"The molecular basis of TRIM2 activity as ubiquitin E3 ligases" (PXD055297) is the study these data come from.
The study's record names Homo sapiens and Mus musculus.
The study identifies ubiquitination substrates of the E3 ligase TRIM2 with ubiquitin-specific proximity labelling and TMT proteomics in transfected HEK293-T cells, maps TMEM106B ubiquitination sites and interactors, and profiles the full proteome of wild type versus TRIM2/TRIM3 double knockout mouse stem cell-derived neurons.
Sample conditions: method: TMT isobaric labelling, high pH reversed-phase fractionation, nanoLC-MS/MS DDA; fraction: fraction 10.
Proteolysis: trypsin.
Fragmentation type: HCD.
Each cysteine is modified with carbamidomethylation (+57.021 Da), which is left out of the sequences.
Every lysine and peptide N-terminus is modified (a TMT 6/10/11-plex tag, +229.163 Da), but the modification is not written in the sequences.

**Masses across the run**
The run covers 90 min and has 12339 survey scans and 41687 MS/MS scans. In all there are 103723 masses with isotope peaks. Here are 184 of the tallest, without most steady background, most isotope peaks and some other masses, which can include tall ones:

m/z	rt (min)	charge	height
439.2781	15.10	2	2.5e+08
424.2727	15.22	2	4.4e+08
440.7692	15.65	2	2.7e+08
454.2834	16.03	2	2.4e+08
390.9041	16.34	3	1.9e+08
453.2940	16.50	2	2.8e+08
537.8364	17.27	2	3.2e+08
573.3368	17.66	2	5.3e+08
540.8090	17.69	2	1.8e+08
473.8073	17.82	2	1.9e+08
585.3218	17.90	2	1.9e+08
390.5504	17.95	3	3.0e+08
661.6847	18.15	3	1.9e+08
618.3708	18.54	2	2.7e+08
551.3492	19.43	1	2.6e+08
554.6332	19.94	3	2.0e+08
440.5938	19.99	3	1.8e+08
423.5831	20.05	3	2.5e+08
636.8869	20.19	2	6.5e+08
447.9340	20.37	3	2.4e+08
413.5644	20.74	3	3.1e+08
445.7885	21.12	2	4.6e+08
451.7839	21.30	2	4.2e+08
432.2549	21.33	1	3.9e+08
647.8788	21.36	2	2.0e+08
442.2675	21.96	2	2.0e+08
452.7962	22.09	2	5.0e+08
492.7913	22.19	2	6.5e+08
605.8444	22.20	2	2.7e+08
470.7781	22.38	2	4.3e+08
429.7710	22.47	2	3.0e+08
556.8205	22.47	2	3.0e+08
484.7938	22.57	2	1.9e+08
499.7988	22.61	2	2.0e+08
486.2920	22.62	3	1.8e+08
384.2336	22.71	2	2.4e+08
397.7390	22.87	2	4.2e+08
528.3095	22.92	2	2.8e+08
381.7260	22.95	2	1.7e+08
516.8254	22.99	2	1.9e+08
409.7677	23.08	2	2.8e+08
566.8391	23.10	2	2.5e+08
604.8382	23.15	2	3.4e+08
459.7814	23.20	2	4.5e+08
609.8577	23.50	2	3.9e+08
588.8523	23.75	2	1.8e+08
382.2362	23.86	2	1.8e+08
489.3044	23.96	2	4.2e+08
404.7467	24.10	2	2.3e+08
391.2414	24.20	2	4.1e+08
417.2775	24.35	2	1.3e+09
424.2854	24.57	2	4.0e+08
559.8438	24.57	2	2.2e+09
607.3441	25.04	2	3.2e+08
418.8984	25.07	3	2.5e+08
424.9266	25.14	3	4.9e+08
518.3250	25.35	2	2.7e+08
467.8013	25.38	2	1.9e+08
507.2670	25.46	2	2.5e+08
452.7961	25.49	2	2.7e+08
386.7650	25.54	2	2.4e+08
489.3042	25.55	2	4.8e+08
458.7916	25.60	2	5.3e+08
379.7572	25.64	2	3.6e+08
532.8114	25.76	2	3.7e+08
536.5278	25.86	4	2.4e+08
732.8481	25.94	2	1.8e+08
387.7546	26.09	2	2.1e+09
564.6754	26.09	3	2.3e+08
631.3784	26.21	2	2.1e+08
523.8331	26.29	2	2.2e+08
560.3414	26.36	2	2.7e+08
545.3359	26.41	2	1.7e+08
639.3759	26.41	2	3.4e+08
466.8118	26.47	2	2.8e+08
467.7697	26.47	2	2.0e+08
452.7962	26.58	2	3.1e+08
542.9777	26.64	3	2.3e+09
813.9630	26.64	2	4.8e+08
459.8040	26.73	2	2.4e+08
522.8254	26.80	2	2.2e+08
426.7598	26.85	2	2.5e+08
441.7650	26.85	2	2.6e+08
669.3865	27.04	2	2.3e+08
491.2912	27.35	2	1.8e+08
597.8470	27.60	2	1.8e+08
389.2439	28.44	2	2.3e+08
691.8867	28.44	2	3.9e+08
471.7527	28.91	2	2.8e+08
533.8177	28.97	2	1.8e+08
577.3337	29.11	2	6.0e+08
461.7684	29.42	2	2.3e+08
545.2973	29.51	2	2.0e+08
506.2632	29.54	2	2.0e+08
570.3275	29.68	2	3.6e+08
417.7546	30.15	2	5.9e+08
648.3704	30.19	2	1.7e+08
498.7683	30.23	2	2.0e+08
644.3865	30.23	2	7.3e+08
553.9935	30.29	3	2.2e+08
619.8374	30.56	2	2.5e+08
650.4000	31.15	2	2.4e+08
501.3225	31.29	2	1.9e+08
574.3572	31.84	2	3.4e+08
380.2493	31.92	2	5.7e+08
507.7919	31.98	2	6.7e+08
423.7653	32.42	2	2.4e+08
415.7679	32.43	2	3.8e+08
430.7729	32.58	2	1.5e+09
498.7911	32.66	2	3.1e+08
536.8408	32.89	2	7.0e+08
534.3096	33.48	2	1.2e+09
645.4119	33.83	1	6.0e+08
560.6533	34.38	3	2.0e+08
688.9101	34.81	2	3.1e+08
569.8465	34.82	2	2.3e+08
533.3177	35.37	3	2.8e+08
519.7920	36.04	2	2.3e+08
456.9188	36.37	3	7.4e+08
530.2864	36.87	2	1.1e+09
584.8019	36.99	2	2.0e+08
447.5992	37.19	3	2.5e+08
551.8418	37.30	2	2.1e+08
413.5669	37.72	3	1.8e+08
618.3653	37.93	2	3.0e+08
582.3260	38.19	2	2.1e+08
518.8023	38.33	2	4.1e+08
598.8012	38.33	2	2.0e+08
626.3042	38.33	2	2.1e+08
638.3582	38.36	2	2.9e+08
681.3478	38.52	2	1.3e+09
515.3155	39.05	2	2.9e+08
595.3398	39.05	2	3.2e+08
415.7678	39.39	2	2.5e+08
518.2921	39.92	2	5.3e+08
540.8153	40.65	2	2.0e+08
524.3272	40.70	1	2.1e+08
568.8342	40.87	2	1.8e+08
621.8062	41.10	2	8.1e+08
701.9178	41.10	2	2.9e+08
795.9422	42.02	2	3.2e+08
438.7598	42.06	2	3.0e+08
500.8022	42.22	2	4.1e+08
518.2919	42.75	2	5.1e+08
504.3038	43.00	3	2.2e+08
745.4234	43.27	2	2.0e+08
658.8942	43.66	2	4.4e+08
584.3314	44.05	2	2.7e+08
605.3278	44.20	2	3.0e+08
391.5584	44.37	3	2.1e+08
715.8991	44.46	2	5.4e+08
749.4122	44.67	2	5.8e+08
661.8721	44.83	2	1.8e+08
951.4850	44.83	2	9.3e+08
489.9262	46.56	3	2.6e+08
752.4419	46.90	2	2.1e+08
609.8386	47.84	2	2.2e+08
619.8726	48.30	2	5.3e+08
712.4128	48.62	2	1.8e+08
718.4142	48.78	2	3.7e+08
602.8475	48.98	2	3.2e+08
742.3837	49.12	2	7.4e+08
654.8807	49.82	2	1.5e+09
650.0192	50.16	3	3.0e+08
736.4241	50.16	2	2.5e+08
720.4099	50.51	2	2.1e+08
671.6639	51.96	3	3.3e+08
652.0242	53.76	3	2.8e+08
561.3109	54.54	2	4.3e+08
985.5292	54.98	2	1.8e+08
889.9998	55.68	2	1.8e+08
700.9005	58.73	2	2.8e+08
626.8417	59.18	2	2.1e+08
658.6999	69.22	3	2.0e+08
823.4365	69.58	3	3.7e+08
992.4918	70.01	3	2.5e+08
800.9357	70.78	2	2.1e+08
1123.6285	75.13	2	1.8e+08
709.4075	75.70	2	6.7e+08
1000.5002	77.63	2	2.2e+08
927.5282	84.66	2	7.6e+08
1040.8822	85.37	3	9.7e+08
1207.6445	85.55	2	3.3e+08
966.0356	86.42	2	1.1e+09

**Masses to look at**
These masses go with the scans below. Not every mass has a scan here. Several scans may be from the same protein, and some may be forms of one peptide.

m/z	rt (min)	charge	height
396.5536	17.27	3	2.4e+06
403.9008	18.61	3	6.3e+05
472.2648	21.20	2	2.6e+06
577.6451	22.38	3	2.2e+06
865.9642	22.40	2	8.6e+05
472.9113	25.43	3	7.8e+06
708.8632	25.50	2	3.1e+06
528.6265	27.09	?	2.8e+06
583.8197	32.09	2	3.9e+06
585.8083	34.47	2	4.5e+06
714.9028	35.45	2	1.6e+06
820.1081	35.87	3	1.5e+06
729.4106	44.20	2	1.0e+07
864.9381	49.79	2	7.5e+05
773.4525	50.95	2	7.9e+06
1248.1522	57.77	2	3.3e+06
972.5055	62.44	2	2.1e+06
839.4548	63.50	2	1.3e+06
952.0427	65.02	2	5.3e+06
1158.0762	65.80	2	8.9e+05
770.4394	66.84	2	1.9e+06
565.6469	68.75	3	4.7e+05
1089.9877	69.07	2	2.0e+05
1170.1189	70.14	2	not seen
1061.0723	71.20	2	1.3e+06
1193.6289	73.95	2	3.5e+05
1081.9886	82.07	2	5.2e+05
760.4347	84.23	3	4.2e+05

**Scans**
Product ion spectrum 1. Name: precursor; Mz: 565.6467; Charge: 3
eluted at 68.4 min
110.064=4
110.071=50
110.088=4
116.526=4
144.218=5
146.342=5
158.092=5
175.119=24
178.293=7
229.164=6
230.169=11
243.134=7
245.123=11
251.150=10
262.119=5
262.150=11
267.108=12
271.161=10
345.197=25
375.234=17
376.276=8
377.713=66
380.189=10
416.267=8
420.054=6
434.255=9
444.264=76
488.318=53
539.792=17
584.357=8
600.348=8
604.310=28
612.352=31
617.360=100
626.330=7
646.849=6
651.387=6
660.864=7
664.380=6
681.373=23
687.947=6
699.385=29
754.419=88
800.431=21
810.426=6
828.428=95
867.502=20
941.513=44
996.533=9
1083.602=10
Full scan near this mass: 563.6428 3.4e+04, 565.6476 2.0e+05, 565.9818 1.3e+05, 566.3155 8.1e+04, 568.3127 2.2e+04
Call: DVPASELHELLSR
Match confidence: almost certain
Protein: Serine/threonine-protein phosphatase 2A 56 kDa regulatory subunit beta isoform (Ppp2r5b, Q6PD28)
Ions assigned: 110.071: immonium H | 158.092: y1-NH3 | 175.119: y1 | 230.169: cleaved tag | 243.134: internal EL | 245.123: y2-NH3 | 251.150: internal LH | 262.150: y2 | 267.108: internal HE | 345.197: b1 | 375.234: y3 | 377.713: y6^2 | 380.189: internal ELH | 416.267: a2 | 434.255: y7^2 | 444.264: b2 | 488.318: y4 | 539.792: b8^2 | 584.357: a4 | 604.310: b9^2 | 612.352: b4 | 617.360: y5 | 681.373: b5-H2O | 699.385: b5 | 754.419: y6 | 800.431: a6 | 828.428: b6 | 867.502: y7 | 941.513: b7

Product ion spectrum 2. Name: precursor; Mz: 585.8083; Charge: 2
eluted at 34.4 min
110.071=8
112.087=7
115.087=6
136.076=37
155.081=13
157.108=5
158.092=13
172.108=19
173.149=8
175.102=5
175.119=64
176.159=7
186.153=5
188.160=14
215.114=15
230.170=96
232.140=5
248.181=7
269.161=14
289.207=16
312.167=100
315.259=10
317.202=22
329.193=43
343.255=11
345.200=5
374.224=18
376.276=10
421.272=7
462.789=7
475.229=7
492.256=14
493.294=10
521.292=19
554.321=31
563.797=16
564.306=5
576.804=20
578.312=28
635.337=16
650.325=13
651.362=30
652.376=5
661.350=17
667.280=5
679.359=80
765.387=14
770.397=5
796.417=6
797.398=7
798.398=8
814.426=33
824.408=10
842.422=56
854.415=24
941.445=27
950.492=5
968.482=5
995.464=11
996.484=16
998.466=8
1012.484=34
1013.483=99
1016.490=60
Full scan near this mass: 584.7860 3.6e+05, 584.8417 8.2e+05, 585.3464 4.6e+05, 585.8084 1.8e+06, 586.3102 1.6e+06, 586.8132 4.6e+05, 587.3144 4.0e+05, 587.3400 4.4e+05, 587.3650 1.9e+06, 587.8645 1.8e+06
Call: SGFGTYPGR
Match confidence: almost certain
Protein: Tripartite motif-containing protein 46 (Trim46, Q7TNM2)
Ions assigned: 112.087: immonium R-NH3 | 136.076: immonium Y | 155.081: internal PG | 157.108: y1-H2O | 158.092: y1-NH3 | 175.119: y1 | 215.114: y2-NH3 | 230.170: cleaved tag | 232.140: y2 | 289.207: a1 | 312.167: y3-NH3 | 317.202: b1 | 329.193: y3 | 374.224: b2 | 475.229: y4-NH3 | 492.256: y4 | 493.294: a3 | 521.292: b3 | 576.804: precursor-H2O^2 | 578.312: b4 | 650.325: y6 | 651.362: a5 | 661.350: b5-H2O | 679.359: b5 | 797.398: y7 | 814.426: a6 | 824.408: b6-H2O | 842.422: b6 | 854.415: y8

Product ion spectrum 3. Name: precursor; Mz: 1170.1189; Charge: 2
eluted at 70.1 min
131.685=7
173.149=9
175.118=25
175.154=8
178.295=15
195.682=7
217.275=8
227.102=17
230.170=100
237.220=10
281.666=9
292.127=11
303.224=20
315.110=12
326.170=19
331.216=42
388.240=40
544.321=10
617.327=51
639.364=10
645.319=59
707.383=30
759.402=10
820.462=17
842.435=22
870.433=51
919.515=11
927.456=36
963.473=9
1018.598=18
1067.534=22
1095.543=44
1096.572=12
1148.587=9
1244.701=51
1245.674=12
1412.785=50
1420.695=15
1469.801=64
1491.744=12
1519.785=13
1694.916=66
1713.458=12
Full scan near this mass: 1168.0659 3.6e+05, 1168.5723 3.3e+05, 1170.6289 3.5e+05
Call: TGPCPQGPAPEVVIYQQLR
Match confidence: almost certain
Protein: Prostaglandin reductase 1 (Ptgr1, Q91YR9)
Ions assigned: 175.118: y1 | 227.102: internal PE | 230.170: cleaved tag | 292.127: internal YQ | 303.224: a1 | 315.110: internal GPC | 326.170: internal PEV | 331.216: b1 | 388.240: b2 | 544.321: y4 | 617.327: a4 | 645.319: b4 | 707.383: y5 | 820.462: y6 | 842.435: a6 | 870.433: b6 | 927.456: b7 | 1018.598: y8 | 1095.543: b9 | 1244.701: y10 | 1412.785: y12 | 1420.695: b12 | 1469.801: y13 | 1519.785: b13 | 1694.916: y15

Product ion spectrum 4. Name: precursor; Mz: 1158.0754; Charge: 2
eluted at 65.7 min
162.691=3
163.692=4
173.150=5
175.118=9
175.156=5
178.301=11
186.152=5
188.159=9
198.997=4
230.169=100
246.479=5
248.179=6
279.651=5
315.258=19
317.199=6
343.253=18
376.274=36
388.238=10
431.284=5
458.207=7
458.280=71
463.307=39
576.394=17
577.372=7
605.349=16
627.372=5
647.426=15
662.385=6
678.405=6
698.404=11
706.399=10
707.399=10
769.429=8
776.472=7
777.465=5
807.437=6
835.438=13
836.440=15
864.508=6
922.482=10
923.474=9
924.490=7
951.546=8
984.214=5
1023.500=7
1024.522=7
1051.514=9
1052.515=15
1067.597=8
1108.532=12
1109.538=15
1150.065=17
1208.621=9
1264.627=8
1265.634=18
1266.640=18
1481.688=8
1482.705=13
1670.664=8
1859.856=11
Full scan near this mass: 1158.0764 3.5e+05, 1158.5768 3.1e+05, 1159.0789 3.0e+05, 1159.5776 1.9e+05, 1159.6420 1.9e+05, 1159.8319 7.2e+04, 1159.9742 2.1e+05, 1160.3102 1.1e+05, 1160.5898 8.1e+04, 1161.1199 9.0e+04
Call: LDFTESEGPCSSEALSK
Match confidence: almost certain
Protein: Eukaryotic translation initiation factor 4 gamma 3 (Eif4g3, Q80XI3)
Ions assigned: 230.169: cleaved tag | 315.258: a1 | 343.253: b1 | 376.274: y1 | 458.280: b2 | 463.307: y2 | 576.394: y3 | 605.349: b3 | 647.426: y4 | 678.405: a4 | 706.399: b4 | 776.472: y5 | 835.438: b5 | 922.482: b6 | 1051.514: b7 | 1108.532: b8 | 1109.538: b8 iso1 | 1264.627: y10

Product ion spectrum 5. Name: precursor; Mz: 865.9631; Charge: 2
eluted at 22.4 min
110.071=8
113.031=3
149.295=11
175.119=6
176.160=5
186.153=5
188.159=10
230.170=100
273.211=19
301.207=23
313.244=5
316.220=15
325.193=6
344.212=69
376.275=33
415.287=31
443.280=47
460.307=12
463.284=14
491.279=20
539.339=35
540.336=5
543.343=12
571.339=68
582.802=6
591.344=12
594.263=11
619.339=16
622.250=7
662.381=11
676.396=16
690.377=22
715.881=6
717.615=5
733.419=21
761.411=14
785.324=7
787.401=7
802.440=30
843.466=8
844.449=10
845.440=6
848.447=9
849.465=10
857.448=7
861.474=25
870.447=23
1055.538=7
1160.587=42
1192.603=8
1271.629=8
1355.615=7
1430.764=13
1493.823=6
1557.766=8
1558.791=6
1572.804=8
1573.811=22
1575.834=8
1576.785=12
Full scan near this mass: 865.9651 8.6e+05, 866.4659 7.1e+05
Call: NVQPSDQGHYK
Match confidence: almost certain
Protein: Prostaglandin F2 receptor negative regulator (Ptgfrn, Q9WV91)
Ions assigned: 110.071: immonium H | 230.170: cleaved tag | 316.220: a1 | 344.212: b1 | 376.275: y1 | 415.287: a2 | 443.280: b2 | 539.339: y2 | 543.343: a3 | 571.339: b3 | 676.396: y3 | 733.419: y4 | 844.449: y5-NH3 | 857.448: precursor-NH3^2 | 861.474: y5 | 870.447: b6 | 1055.538: b8 | 1160.587: y8 | 1271.629: y9-NH3

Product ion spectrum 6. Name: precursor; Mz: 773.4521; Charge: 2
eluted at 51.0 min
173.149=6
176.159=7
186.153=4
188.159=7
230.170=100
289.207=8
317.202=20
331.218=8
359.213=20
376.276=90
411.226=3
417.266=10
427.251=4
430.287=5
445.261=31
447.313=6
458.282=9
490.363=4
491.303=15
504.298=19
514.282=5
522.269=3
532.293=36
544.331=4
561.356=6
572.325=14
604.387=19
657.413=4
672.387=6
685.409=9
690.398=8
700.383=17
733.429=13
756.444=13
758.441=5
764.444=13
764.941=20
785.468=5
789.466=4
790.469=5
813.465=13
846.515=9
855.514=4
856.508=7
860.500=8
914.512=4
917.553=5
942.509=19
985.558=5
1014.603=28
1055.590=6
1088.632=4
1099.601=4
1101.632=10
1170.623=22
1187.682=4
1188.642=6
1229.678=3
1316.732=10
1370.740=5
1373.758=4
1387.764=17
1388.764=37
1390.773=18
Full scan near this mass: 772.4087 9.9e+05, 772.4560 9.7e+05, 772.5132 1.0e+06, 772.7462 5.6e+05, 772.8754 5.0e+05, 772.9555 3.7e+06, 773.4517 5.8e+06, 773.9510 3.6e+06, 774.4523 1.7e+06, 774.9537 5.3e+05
Call: SQSPALELDK
Match confidence: highly likely
Protein: Nuclear receptor-binding protein (Nrbp1, Q99J45)
Ions assigned: 230.170: cleaved tag | 289.207: a1 | 317.202: b1 | 376.276: y1 | 411.226: internal PALE | 417.266: a2 | 427.251: b2-H2O | 445.261: b2 | 491.303: y2 | 504.298: a3 | 514.282: b3-H2O | 532.293: b3 | 604.387: y3 | 672.387: a5 | 700.383: b5 | 733.429: y4 | 764.444: precursor-H2O^2 | 764.941: precursor-NH3^2 | 785.468: a6 | 813.465: b6 | 846.515: y5 | 914.512: a7 | 917.553: y6 | 942.509: b7 | 1014.603: y7 | 1055.590: b8 | 1101.632: y8 | 1170.623: b9

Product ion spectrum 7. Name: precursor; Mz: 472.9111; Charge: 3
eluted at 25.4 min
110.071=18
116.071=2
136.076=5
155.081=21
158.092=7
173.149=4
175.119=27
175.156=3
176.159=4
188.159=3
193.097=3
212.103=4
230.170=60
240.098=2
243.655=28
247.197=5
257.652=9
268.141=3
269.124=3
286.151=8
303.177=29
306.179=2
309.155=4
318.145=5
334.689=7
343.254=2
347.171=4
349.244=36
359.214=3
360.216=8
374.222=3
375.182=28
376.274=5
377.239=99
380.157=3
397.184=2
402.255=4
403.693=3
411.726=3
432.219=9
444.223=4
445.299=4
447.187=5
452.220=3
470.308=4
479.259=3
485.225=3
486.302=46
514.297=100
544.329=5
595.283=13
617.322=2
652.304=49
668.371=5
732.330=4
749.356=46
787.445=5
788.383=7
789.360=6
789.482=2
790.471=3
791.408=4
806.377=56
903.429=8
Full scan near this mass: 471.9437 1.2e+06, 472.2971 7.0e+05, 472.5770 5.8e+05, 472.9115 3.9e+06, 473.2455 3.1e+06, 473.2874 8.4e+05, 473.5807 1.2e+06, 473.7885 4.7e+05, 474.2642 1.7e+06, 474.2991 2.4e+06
Call: FHPGPGYEQR
Match confidence: almost certain
Protein: Prostaglandin F2 receptor negative regulator (Ptgfrn, Q9WV91)
Ions assigned: 110.071: immonium H | 136.076: immonium Y | 155.081: internal PG | 158.092: y1-NH3 | 175.119: y1 | 212.103: internal GPG | 230.170: cleaved tag | 257.652: b2^2 | 286.151: y2-NH3 | 303.177: y2 | 306.179: b3^2 | 309.155: internal PGPG | 318.145: y5-NH3^2 | 334.689: b4^2 | 349.244: a1 | 375.182: y6^2 | 377.239: b1 | 403.693: y7^2 | 411.726: b6^2 | 432.219: y3 | 447.187: internal PGYE | 452.220: y8^2 | 486.302: a2 | 514.297: b2 | 595.283: y4 | 652.304: y5 | 668.371: b4 | 732.330: y6-NH3 | 749.356: y6 | 806.377: y7 | 903.429: y8

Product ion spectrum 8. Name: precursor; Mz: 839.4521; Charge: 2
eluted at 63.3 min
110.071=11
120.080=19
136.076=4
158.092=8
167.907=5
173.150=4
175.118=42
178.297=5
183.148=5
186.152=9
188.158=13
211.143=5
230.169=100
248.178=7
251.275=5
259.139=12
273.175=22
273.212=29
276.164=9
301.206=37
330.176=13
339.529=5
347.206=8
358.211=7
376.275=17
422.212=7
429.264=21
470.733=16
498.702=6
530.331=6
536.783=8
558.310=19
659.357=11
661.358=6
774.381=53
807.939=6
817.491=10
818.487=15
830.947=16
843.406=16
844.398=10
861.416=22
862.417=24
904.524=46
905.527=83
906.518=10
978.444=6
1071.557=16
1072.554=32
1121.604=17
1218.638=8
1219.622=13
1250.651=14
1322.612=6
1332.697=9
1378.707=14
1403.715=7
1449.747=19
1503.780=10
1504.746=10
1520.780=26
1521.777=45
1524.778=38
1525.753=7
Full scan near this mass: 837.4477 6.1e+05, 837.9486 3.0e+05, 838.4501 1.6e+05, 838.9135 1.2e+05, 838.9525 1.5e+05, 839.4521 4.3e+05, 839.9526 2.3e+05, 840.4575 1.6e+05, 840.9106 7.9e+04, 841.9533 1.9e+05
Call: AQETDSPLFLATR
Match confidence: almost certain
Protein: Exportin-4 (Xpo4, Q9ESJ0)
Ions assigned: 120.080: immonium F | 158.092: y1-NH3 | 175.118: y1 | 230.169: cleaved tag | 259.139: y2-NH3 | 273.212: a1 | 276.164: y2 | 301.206: b1 | 330.176: y3-NH3 | 347.206: y3 | 358.211: internal PLF | 429.264: b2 | 558.310: b3 | 659.357: b4 | 774.381: b5 | 817.491: y7 | 830.947: precursor-NH3^2 | 843.406: b6-H2O | 844.398: b6-NH3 | 861.416: b6 | 862.417: b6 iso1 | 904.524: y8 | 1071.557: b8 | 1218.638: b9 | 1503.780: b12

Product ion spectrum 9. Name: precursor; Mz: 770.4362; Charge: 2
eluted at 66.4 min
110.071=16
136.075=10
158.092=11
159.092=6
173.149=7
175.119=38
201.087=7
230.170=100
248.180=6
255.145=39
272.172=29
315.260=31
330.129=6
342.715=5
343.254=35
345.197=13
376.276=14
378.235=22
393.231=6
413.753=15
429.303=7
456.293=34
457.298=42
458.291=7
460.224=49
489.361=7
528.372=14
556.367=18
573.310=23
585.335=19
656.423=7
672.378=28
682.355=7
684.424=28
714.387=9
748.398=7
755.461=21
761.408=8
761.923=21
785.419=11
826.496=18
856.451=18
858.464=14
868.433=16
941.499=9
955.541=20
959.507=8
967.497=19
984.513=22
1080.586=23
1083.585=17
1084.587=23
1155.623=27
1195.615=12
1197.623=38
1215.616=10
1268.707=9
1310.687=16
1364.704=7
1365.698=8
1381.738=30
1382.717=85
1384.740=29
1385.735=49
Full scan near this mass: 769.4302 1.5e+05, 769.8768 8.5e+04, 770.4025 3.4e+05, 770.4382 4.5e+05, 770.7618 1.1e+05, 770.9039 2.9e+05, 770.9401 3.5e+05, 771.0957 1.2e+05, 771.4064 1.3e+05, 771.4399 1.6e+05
Call: LNVQAAEEALPR
Match confidence: almost certain
Protein: Glycerol-3-phosphate dehydrogenase, mitochondrial (Gpd2, Q64521)
Ions assigned: 158.092: y1-NH3 | 175.119: y1 | 201.087: internal AE | 230.170: cleaved tag | 255.145: y2-NH3 | 272.172: y2 | 315.260: a1 | 330.129: internal AEE | 343.254: b1 | 429.303: a2 | 456.293: y4 | 457.298: b2 | 528.372: a3 | 556.367: b3 | 585.335: y5 | 684.424: b4 | 755.461: b5 | 761.923: precursor-NH3^2 | 785.419: y7 | 826.496: b6 | 856.451: y8 | 955.541: b7 | 984.513: y9 | 1083.585: y10 | 1084.587: b8 | 1155.623: b9 | 1197.623: y11 | 1268.707: b10

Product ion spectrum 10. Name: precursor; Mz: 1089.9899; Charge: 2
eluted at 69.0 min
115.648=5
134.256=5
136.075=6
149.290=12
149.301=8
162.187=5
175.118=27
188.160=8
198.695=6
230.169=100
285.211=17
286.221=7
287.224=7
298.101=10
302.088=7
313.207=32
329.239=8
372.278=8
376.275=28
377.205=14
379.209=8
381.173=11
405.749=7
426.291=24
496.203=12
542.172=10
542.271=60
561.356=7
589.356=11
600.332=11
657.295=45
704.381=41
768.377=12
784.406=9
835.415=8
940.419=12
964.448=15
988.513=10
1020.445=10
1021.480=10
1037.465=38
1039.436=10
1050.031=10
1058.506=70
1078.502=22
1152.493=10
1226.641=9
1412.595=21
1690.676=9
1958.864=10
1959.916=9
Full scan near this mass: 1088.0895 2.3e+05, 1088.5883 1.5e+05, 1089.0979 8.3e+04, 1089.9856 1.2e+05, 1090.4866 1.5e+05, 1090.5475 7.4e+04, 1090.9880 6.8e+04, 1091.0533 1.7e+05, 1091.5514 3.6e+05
Call: M(+15.99)LYDMENPPADDYFGR
Match confidence: almost certain
Protein: Lipoma-preferred partner homolog (Lpp, Q8BFW7)
Ions assigned: 136.075: immonium Y | 175.118: y1 | 230.169: cleaved tag | 377.205: b1 | 379.209: y3 | 381.173: internal PPAD | 426.291: b2-CH4SO | 496.203: internal PPADD | 542.271: y4 | 589.356: b3-CH4SO | 657.295: y5 | 704.381: b4-CH4SO | 768.377: b4 | 835.415: b5-CH4SO | 940.419: y8 | 1020.445: y9-NH3 | 1037.465: y9 | 1078.502: b7-CH4SO

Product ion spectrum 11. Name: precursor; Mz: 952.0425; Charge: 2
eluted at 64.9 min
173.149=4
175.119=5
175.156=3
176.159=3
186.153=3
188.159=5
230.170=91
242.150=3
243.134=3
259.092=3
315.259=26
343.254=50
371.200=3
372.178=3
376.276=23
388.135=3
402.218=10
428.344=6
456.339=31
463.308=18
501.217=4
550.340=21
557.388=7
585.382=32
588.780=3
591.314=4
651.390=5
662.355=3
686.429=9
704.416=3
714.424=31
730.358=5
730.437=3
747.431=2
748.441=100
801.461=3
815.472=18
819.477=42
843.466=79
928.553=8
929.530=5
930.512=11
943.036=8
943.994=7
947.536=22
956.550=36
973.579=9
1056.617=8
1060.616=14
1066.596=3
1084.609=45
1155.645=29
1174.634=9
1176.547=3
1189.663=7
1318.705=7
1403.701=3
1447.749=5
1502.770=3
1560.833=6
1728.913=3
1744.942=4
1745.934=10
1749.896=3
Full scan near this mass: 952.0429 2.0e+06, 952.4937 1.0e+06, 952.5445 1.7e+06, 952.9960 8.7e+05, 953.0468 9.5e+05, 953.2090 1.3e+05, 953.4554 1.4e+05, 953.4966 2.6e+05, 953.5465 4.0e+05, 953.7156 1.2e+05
Call: LLEEEIQAPTSSK
Match confidence: almost certain
Protein: RNA polymerase II-associated factor 1 homolog (Paf1, Q8K2T8)
Ions assigned: 230.170: cleaved tag | 242.150: internal IQ | 243.134: internal LE | 259.092: internal EE | 315.259: a1 | 343.254: b1 | 372.178: internal LEE | 376.276: y1 | 388.135: internal EEE | 428.344: a2 | 456.339: b2 | 463.308: y2 | 501.217: internal LEEE | 550.340: y3 | 557.388: a3 | 585.382: b3 | 651.390: y4 | 686.429: a4 | 714.424: b4 | 730.437: y5-H2O | 748.441: y5 | 801.461: y6-H2O | 815.472: a5 | 819.477: y6 | 843.466: b5 | 928.553: a6 | 929.530: y7-H2O | 930.512: y7-NH3 | 943.036: precursor-H2O^2 | 947.536: y7 | 956.550: b6 | 1056.617: a7 | 1060.616: y8 | 1066.596: b7-H2O | 1084.609: b7 | 1155.645: b8 | 1189.663: y9 | 1318.705: y10 | 1447.749: y11 | 1560.833: y12
Likely interfering peptide: GDVNDNFQGVLQNVR [z=2] - 175.119: y1 | 402.218: b2 | 730.358: b5 | 1174.634: y10 | 1176.547: b9 | 1403.701: y12 | 1502.770: y13

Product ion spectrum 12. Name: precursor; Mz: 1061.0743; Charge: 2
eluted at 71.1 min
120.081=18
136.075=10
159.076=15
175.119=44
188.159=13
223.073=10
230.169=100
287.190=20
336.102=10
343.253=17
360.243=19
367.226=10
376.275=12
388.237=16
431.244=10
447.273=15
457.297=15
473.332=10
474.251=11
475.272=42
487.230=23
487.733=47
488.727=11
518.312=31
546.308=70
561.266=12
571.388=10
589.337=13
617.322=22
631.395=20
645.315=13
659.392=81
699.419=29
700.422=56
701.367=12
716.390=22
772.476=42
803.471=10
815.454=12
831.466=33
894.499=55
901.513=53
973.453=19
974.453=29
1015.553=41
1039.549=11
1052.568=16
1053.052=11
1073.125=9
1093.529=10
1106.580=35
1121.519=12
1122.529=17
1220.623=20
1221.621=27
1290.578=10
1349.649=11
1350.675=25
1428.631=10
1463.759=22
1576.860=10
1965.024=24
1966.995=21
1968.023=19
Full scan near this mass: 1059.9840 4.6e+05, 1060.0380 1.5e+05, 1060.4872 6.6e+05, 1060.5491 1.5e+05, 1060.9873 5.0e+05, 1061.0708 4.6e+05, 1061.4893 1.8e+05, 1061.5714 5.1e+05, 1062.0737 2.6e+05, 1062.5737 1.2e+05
Call: GTSALLENPDTGSVYVLR
Match confidence: almost certain
Protein: Tripartite motif-containing protein 46 (Trim46, Q7TNM2)
Ions assigned: 136.075: immonium Y | 175.119: y1 | 230.169: cleaved tag | 287.190: b1 | 360.243: a2 | 388.237: b2 | 447.273: a3 | 475.272: b3 | 518.312: a4 | 546.308: b4 | 631.395: a5 | 659.392: b5 | 772.476: b6 | 894.499: y8 | 901.513: b7 | 1015.553: b8 | 1052.568: precursor-NH3^2 | 1106.580: y10 | 1220.623: y11 | 1221.621: y11 iso1 | 1349.649: y12

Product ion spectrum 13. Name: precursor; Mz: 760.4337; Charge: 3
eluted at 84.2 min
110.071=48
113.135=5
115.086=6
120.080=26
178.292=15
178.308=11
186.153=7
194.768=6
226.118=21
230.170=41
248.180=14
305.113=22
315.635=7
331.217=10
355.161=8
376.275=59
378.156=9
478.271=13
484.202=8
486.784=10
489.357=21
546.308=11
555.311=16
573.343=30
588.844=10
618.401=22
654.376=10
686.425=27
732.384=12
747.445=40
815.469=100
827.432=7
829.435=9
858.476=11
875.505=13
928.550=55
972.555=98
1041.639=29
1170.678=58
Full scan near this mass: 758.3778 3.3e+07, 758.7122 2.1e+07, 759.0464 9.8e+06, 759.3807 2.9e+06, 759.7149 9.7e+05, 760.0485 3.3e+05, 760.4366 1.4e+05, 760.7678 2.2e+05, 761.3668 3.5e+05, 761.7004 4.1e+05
Call: TLELEILEHPQEELK
Match confidence: almost certain
Protein: Eukaryotic translation initiation factor 4 gamma 3 (Eif4g3, Q80XI3)
Ions assigned: 110.071: immonium H | 226.118: internal PQ | 230.170: cleaved tag | 331.217: b1 | 355.161: internal PQE | 376.275: y1 | 478.271: y6-NH3^2 | 484.202: internal PQEE | 486.784: y6^2 | 489.357: y2 | 546.308: y7-H2O^2 | 555.311: y7^2 | 573.343: b3 | 618.401: y3 | 654.376: b9^2 | 686.425: b4 | 747.445: y4 | 815.469: b5 | 858.476: y5-NH3 | 875.505: y5 | 928.550: b6 | 972.555: y6 | 1041.639: b7 | 1170.678: b8

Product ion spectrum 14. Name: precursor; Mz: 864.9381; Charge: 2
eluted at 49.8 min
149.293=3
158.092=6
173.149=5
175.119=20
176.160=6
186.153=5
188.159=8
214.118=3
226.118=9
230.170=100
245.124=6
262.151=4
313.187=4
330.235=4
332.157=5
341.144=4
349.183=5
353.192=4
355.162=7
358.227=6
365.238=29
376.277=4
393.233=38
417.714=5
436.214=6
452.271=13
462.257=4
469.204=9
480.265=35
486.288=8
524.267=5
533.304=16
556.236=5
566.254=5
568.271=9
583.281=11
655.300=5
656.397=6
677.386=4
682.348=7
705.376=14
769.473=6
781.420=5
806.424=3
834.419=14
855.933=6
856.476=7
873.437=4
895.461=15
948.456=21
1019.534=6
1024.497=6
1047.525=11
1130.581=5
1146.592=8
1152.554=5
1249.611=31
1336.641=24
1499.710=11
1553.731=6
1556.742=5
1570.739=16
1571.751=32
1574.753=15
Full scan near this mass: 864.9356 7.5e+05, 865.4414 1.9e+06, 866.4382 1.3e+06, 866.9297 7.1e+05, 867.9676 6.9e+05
Call: YSPQENVVFSSSR
Match confidence: almost certain
Protein: Homeobox protein Hox-C6 (Hoxc6, P10629)
Ions assigned: 158.092: y1-NH3 | 175.119: y1 | 214.118: internal NV | 226.118: internal PQ | 230.170: cleaved tag | 245.124: y2-NH3 | 262.151: y2 | 313.187: internal NVV | 332.157: y3-NH3 | 349.183: y3 | 355.162: internal PQE | 365.238: a1 | 393.233: b1 | 436.214: y4 | 452.271: a2 | 462.257: b2-H2O | 469.204: internal PQEN | 480.265: b2 | 566.254: y5-NH3 | 568.271: y10-NH3^2 | 583.281: y5 | 682.348: y6 | 705.376: b4 | 781.420: y7 | 806.424: a5 | 834.419: b5 | 855.933: precursor-H2O^2 | 895.461: y8 | 948.456: b6 | 1019.534: a7 | 1024.497: y9 | 1047.525: b7 | 1146.592: b8 | 1152.554: y10 | 1249.611: y11 | 1336.641: y12

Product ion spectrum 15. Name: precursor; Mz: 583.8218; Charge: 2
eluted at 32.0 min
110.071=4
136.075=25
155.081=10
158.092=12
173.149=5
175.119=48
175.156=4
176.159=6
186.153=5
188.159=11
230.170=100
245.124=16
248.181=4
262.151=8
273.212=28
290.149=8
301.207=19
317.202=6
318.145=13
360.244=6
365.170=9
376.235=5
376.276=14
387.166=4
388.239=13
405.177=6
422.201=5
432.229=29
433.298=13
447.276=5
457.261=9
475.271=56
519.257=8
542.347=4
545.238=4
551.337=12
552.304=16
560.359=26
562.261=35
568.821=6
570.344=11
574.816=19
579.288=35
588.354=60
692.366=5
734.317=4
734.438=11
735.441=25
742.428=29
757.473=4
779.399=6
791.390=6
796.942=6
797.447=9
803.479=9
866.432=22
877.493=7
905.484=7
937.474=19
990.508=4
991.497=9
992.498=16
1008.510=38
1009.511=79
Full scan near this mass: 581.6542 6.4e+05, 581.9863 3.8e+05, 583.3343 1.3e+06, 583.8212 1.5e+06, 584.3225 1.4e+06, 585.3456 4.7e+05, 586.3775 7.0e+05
Call: ASSIPGYSR
Match confidence: almost certain
Protein: Exportin-4 (Xpo4, Q9ESJ0)
Ions assigned: 136.075: immonium Y | 155.081: internal PG | 158.092: y1-NH3 | 175.119: y1 | 230.170: cleaved tag | 245.124: y2-NH3 | 262.151: y2 | 273.212: a1 | 290.149: y5^2 | 301.207: b1 | 318.145: internal PGY | 360.244: a2 | 388.239: b2 | 405.177: internal PGYS | 447.276: a3 | 457.261: b3-H2O | 475.271: b3 | 560.359: a4 | 562.261: y5-NH3 | 570.344: b4-H2O | 574.816: precursor-H2O^2 | 579.288: y5 | 588.354: b4 | 692.366: y6 | 742.428: b6 | 779.399: y7 | 866.432: y8 | 877.493: a7 | 905.484: b7

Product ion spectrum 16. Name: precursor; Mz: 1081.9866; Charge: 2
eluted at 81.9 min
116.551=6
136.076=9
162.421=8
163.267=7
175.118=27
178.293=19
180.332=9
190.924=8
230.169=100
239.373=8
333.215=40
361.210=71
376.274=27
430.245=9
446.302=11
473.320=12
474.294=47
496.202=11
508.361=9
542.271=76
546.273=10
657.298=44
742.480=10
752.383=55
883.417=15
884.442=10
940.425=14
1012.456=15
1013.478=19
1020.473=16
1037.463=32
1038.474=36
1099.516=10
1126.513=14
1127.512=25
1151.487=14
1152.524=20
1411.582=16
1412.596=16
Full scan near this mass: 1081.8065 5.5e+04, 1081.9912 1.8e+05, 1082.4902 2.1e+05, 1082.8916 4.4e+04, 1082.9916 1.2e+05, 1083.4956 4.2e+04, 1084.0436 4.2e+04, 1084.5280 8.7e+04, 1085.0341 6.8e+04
Relative to scan 10, the neutral mass is about 16.01 Da lighter. Shared peaks include that scan's y1, y4, y5, y8 and y9. Shifted by that mass: scan 10's b4 to 752.383.
Call: MLYDMENPPADDYFGR
Match confidence: almost certain
Protein: Lipoma-preferred partner homolog (Lpp, Q8BFW7)
Ions assigned: 136.076: immonium Y | 175.118: y1 | 230.169: cleaved tag | 333.215: a1 | 361.210: b1 | 446.302: a2 | 474.294: b2 | 496.202: internal PPADD | 542.271: y4 | 657.298: y5 | 752.383: b4 | 883.417: b5 | 940.425: y8 | 1012.456: b6 | 1037.463: y9 | 1038.474: y9 iso1 | 1126.513: b7 | 1411.582: y12 | 1412.596: y12 iso1

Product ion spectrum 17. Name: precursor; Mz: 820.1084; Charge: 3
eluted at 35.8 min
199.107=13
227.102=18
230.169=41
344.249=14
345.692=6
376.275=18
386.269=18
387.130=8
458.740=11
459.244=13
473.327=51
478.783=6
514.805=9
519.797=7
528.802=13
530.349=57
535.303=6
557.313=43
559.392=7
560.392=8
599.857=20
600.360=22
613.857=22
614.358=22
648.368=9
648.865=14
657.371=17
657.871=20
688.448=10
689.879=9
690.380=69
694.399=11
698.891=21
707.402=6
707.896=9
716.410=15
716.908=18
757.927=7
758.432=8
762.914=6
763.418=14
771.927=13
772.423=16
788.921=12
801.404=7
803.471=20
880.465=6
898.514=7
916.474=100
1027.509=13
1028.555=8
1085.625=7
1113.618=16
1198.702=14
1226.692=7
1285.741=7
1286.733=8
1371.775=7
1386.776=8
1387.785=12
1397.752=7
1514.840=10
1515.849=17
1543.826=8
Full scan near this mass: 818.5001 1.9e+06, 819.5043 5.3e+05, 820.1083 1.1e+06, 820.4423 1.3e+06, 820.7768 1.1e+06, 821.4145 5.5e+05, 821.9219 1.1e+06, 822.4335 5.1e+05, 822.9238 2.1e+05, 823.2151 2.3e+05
Call: RPSVTQGTGLSTQPECGPK
Match confidence: almost certain
Protein: Non-lysosomal glucosylceramidase (Gba2, Q69ZF3)
Ions assigned: 199.107: internal PE-CO | 227.102: internal PE | 230.169: cleaved tag | 345.692: y4^2 | 376.275: y1 | 386.269: b1 | 387.130: internal PEC | 458.740: y6^2 | 473.327: y2 | 519.797: b8-H2O^2 | 528.802: b8^2 | 530.349: y3 | 557.313: b9^2 | 613.857: b10^2 | 614.358: b10^2 iso1 | 648.368: b11-H2O^2 | 648.865: b11-H2O^2 iso1 | 657.371: b11^2 | 657.871: b11^2 iso1 | 690.380: y4 | 698.891: b12-H2O^2 | 707.896: b12^2 | 762.914: b13-H2O^2 | 763.418: b13-NH3^2 | 771.927: b13^2 | 772.423: b13^2 iso1 | 801.404: y5-H2O | 916.474: y6 | 1027.509: y7-NH3 | 1085.625: a9 | 1113.618: b9 | 1198.702: a10 | 1226.692: b10 | 1397.752: b12-NH3

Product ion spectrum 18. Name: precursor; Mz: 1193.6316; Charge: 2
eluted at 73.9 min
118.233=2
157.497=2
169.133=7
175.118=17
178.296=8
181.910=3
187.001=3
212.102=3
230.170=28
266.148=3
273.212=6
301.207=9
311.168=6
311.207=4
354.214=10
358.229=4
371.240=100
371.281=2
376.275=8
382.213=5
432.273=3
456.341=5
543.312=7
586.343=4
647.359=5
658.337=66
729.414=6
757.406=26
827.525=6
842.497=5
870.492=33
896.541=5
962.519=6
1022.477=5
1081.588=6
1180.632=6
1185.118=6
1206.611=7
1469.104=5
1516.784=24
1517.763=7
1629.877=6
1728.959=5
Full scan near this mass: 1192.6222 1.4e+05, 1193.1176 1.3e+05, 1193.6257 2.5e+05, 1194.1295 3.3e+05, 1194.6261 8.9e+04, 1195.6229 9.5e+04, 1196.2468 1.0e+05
Call: AGGQDVLPNVALNSTAYDPVR
Match confidence: almost certain
Protein: Homeobox protein Hox-C6 (Hoxc6, P10629)
Ions assigned: 175.118: y1 | 212.102: internal PN | 230.170: cleaved tag | 273.212: a1 | 301.207: b1 | 354.214: y3-NH3 | 358.229: b2 | 371.240: y3 | 543.312: b4 | 658.337: b5 | 729.414: a6 | 757.406: b6 | 842.497: a7 | 870.492: b7 | 1022.477: y9 | 1081.588: b9 | 1185.118: precursor-NH3^2 | 1206.611: y11 | 1516.784: y14 | 1629.877: y15 | 1728.959: y16

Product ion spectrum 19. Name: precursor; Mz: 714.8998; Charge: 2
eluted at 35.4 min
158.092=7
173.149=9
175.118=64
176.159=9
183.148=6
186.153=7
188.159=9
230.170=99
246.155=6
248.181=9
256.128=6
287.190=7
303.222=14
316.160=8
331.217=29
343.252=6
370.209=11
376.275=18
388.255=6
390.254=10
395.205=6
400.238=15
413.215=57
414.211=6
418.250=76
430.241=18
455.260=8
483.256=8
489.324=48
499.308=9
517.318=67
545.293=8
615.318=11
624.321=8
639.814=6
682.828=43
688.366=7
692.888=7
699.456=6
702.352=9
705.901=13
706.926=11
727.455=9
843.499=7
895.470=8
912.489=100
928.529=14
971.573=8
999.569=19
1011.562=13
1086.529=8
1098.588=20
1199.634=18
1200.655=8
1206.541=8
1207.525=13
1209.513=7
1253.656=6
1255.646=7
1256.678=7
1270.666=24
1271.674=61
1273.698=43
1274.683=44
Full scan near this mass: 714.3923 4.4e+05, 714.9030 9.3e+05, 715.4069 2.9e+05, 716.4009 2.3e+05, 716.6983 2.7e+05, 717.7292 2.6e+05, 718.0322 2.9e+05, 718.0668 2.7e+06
Call: TSVPLSGGAPGTR
Match confidence: almost certain
Protein: Adhesion G protein-coupled receptor A2 (Adgra2, Q91ZV8)
Ions assigned: 158.092: y1-NH3 | 175.118: y1 | 230.170: cleaved tag | 256.128: internal PGT | 303.222: a1 | 316.160: y3-NH3 | 331.217: b1 | 390.254: a2 | 400.238: b2-H2O | 413.215: y4-NH3 | 418.250: b2 | 430.241: y4 | 483.256: internal PLSGGA | 489.324: a3 | 499.308: b3-H2O | 517.318: b3 | 615.318: y7 | 699.456: a5 | 702.352: y8 | 705.901: precursor-H2O^2 | 727.455: b5 | 895.470: y10-NH3 | 912.489: y10 | 928.529: b8 | 971.573: a9 | 999.569: b9 | 1011.562: y11 | 1098.588: y12

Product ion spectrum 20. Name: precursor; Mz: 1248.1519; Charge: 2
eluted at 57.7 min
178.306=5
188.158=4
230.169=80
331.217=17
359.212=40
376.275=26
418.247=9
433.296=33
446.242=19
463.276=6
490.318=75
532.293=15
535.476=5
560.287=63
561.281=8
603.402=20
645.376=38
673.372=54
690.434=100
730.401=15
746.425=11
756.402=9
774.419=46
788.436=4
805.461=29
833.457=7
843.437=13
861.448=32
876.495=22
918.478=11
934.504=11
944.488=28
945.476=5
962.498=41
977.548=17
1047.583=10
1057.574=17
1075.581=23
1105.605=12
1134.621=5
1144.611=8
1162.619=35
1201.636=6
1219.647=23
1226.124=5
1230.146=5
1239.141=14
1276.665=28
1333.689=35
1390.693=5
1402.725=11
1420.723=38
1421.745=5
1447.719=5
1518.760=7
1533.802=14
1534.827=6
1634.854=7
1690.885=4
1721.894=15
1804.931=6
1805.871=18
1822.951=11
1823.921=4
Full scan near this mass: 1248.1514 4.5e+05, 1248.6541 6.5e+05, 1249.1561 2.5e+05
Call: ESNLTSTLSGGGGGATADSLGGK
Match confidence: almost certain
Protein: Homeobox protein Hox-C6 (Hoxc6, P10629)
Ions assigned: 230.169: cleaved tag | 331.217: a1 | 359.212: b1 | 376.275: y1 | 418.247: a2 | 433.296: y2 | 446.242: b2 | 490.318: y3 | 532.293: a3 | 560.287: b3 | 603.402: y4 | 645.376: a4 | 673.372: b4 | 690.434: y5 | 746.425: a5 | 756.402: b5-H2O | 774.419: b5 | 788.436: y6-NH3 | 805.461: y6 | 833.457: a6 | 843.437: b6-H2O | 861.448: b6 | 876.495: y7 | 934.504: a7 | 944.488: b7-H2O | 945.476: b7-NH3 | 962.498: b7 | 977.548: y8 | 1047.583: a8 | 1057.574: b8-H2O | 1075.581: b8 | 1105.605: y10 | 1134.621: a9 | 1144.611: b9-H2O | 1162.619: b9 | 1201.636: b10-H2O | 1239.141: precursor-H2O^2 | 1276.665: b11 | 1333.689: b12 | 1390.693: b13 | 1420.723: y15 | 1447.719: b14 | 1518.760: b15 | 1533.802: y16 | 1634.854: y17 | 1721.894: y18 | 1804.931: y19-H2O | 1805.871: b18

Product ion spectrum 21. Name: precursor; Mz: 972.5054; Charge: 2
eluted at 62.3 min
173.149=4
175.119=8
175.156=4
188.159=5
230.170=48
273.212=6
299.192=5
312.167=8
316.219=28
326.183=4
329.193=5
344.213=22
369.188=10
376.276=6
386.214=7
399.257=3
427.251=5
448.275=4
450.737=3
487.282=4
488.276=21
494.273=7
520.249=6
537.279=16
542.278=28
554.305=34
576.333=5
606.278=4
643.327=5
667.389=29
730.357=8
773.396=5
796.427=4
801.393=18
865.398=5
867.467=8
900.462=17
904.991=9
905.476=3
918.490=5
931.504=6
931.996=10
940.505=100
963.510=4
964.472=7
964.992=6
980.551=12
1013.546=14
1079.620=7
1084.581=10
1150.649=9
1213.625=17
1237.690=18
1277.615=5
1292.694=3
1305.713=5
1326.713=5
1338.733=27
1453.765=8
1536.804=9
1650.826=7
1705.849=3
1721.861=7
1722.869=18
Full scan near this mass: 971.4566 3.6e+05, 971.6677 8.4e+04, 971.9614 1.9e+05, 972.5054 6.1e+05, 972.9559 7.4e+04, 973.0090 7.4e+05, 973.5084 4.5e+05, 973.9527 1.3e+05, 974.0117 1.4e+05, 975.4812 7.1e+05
Call: NM(+15.99)DTSAVLAEIPAGPGR
Match confidence: almost certain
Protein: Nuclear receptor-binding protein (Nrbp1, Q99J45)
Ions assigned: 175.119: y1 | 230.170: cleaved tag | 312.167: y3-NH3 | 316.219: a1 | 329.193: y3 | 344.213: b1 | 369.188: y4-NH3 | 386.214: y4 | 427.251: b2-CH4SO | 537.279: y6-NH3 | 542.278: b3-CH4SO | 554.305: y6 | 606.278: b3 | 643.327: b4-CH4SO | 667.389: y7 | 730.357: b5-CH4SO | 796.427: y8 | 801.393: b6-CH4SO | 865.398: b6 | 867.467: y9 | 900.462: b7-CH4SO | 940.505: precursor-CH4SO^2 | 963.510: precursor-H2O^2 | 980.551: y10 | 1013.546: b8-CH4SO | 1079.620: y11 | 1084.581: b9-CH4SO | 1150.649: y12 | 1213.625: b10-CH4SO | 1237.690: y13 | 1277.615: b10 | 1326.713: b11-CH4SO | 1338.733: y14 | 1453.765: y15 | 1536.804: y16-CH4SO

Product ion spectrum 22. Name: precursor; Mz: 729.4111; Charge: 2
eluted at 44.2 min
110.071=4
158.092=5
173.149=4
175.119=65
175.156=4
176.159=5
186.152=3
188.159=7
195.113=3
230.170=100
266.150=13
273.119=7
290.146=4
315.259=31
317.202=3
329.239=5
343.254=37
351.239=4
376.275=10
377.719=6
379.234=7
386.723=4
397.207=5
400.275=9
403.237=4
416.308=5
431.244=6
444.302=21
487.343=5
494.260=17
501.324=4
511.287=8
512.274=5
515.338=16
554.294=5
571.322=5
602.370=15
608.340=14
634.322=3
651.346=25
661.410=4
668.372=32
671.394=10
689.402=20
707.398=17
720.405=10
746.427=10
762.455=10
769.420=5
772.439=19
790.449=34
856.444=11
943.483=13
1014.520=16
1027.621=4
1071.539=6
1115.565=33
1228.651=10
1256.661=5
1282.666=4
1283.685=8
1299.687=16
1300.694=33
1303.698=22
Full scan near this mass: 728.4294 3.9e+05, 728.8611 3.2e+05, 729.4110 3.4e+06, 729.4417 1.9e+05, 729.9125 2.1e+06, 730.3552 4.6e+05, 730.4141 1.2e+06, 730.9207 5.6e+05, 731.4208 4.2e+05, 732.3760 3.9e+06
Call: LTASSTPPALDR
Match confidence: almost certain
Protein: Exportin-4 (Xpo4, Q9ESJ0)
Ions assigned: 158.092: y1-NH3 | 175.119: y1 | 195.113: internal PP | 230.170: cleaved tag | 266.150: internal PPA | 273.119: y2-NH3 | 290.146: y2 | 315.259: a1 | 343.254: b1 | 379.234: internal PPAL | 397.207: internal PALD | 416.308: a2 | 444.302: b2 | 487.343: a3 | 494.260: internal PPALD | 515.338: b3 | 554.294: y5-NH3 | 571.322: y5 | 602.370: b4 | 651.346: y6-NH3 | 661.410: a5 | 668.372: y6 | 671.394: b5-H2O | 689.402: b5 | 720.405: precursor-H2O^2 | 762.455: a6 | 769.420: y7 | 772.439: b6-H2O | 790.449: b6 | 856.444: y8 | 943.483: y9 | 1014.520: y10 | 1115.565: y11

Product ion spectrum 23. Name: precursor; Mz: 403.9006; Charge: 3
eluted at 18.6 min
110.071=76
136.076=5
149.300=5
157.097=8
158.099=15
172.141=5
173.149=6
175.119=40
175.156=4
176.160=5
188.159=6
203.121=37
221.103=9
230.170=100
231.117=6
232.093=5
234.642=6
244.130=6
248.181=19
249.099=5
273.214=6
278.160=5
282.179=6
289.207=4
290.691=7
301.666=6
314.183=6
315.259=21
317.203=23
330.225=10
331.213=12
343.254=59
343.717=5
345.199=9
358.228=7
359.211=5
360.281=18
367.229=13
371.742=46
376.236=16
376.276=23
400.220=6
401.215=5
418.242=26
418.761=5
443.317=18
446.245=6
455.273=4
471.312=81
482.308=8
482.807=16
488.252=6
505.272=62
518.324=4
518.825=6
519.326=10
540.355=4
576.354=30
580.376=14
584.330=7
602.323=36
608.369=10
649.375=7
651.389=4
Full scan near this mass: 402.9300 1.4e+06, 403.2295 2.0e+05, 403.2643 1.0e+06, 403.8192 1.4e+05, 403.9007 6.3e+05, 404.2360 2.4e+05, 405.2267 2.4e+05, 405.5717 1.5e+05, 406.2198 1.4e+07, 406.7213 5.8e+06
Call: LQHPSSGVR
Match confidence: almost certain
Protein: OTU domain-containing protein 4 (Otud4, B2RRE7)
Ions assigned: 110.071: immonium H | 157.097: internal GV | 175.119: y1 | 230.170: cleaved tag | 232.093: internal SSG | 244.130: internal SGV | 301.666: y6^2 | 314.183: y3-NH3 | 315.259: a1 | 331.213: y3 | 343.254: b1 | 401.215: y4-NH3 | 418.242: y4 | 443.317: a2 | 471.312: b2 | 488.252: y5-NH3 | 505.272: y5 | 580.376: a3 | 602.323: y6 | 608.369: b3

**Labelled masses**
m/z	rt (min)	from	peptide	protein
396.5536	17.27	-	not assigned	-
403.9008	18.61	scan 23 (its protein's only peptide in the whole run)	LQHPSSGVR	Otud4 (rests on one peptide)
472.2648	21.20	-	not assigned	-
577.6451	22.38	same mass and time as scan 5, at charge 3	NVQPSDQGHYK	Ptgfrn
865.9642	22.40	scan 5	NVQPSDQGHYK	Ptgfrn
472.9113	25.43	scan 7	FHPGPGYEQR	Ptgfrn
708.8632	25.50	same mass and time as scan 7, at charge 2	FHPGPGYEQR	Ptgfrn
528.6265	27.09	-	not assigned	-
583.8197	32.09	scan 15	ASSIPGYSR	Xpo4
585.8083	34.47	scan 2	SGFGTYPGR	Trim46
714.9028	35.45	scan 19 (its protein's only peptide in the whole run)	TSVPLSGGAPGTR	Adgra2 (rests on one peptide)
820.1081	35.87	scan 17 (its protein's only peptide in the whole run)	RPSVTQGTGLSTQPECGPK	Gba2 (rests on one peptide)
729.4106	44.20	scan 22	LTASSTPPALDR	Xpo4
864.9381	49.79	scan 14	YSPQENVVFSSSR	Hoxc6
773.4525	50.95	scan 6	SQSPALELDK	Nrbp1
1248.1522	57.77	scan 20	ESNLTSTLSGGGGGATADSLGGK	Hoxc6
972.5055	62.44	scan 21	NM(+15.99)DTSAVLAEIPAGPGR	Nrbp1
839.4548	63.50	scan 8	AQETDSPLFLATR	Xpo4
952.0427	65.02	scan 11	LLEEEIQAPTSSK	Paf1
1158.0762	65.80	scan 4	LDFTESEGPCSSEALSK	Eif4g3
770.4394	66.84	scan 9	LNVQAAEEALPR	Gpd2
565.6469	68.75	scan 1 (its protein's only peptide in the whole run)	DVPASELHELLSR	Ppp2r5b (rests on one peptide)
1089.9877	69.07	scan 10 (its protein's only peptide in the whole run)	M(+15.99)LYDMENPPADDYFGR	Lpp (rests on one peptide)
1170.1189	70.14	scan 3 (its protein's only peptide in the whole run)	TGPCPQGPAPEVVIYQQLR	Ptgr1 (rests on one peptide)
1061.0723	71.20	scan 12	GTSALLENPDTGSVYVLR	Trim46
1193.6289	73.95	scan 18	AGGQDVLPNVALNSTAYDPVR	Hoxc6
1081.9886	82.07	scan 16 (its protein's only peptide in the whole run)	MLYDMENPPADDYFGR	Lpp (rests on one peptide)
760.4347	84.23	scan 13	TLELEILEHPQEELK	Eif4g3

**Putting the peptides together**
- Scans 2 and 12: 2 peptides of Tripartite motif-containing protein 46 (Trim46, Q7TNM2). These scans cover residues 108-116 and 488-505 of its 759 residues.
- Scans 4 and 13: 2 peptides of Eukaryotic translation initiation factor 4 gamma 3 (Eif4g3, Q80XI3). These scans cover residues 381-395 and 1396-1412 of its 1579 residues.
- Scans 5 and 7: 2 peptides of Prostaglandin F2 receptor negative regulator (Ptgfrn, Q9WV91). These scans cover residues 108-118 and 205-214 of its 879 residues.
- Scans 6 and 21: 2 peptides of Nuclear receptor-binding protein (Nrbp1, Q99J45). These scans cover residues 359-375 and 383-392 of its 535 residues.
- Scans 8, 15 and 22: 3 peptides of Exportin-4 (Xpo4, Q9ESJ0). These scans cover residues 592-600, 1039-1051 and 1116-1127 of its 1151 residues.
- Scans 14, 18 and 20: 3 peptides of Homeobox protein Hox-C6 (Hoxc6, P10629). These scans cover residues 15-35, 55-67 and 199-221 of its 235 residues.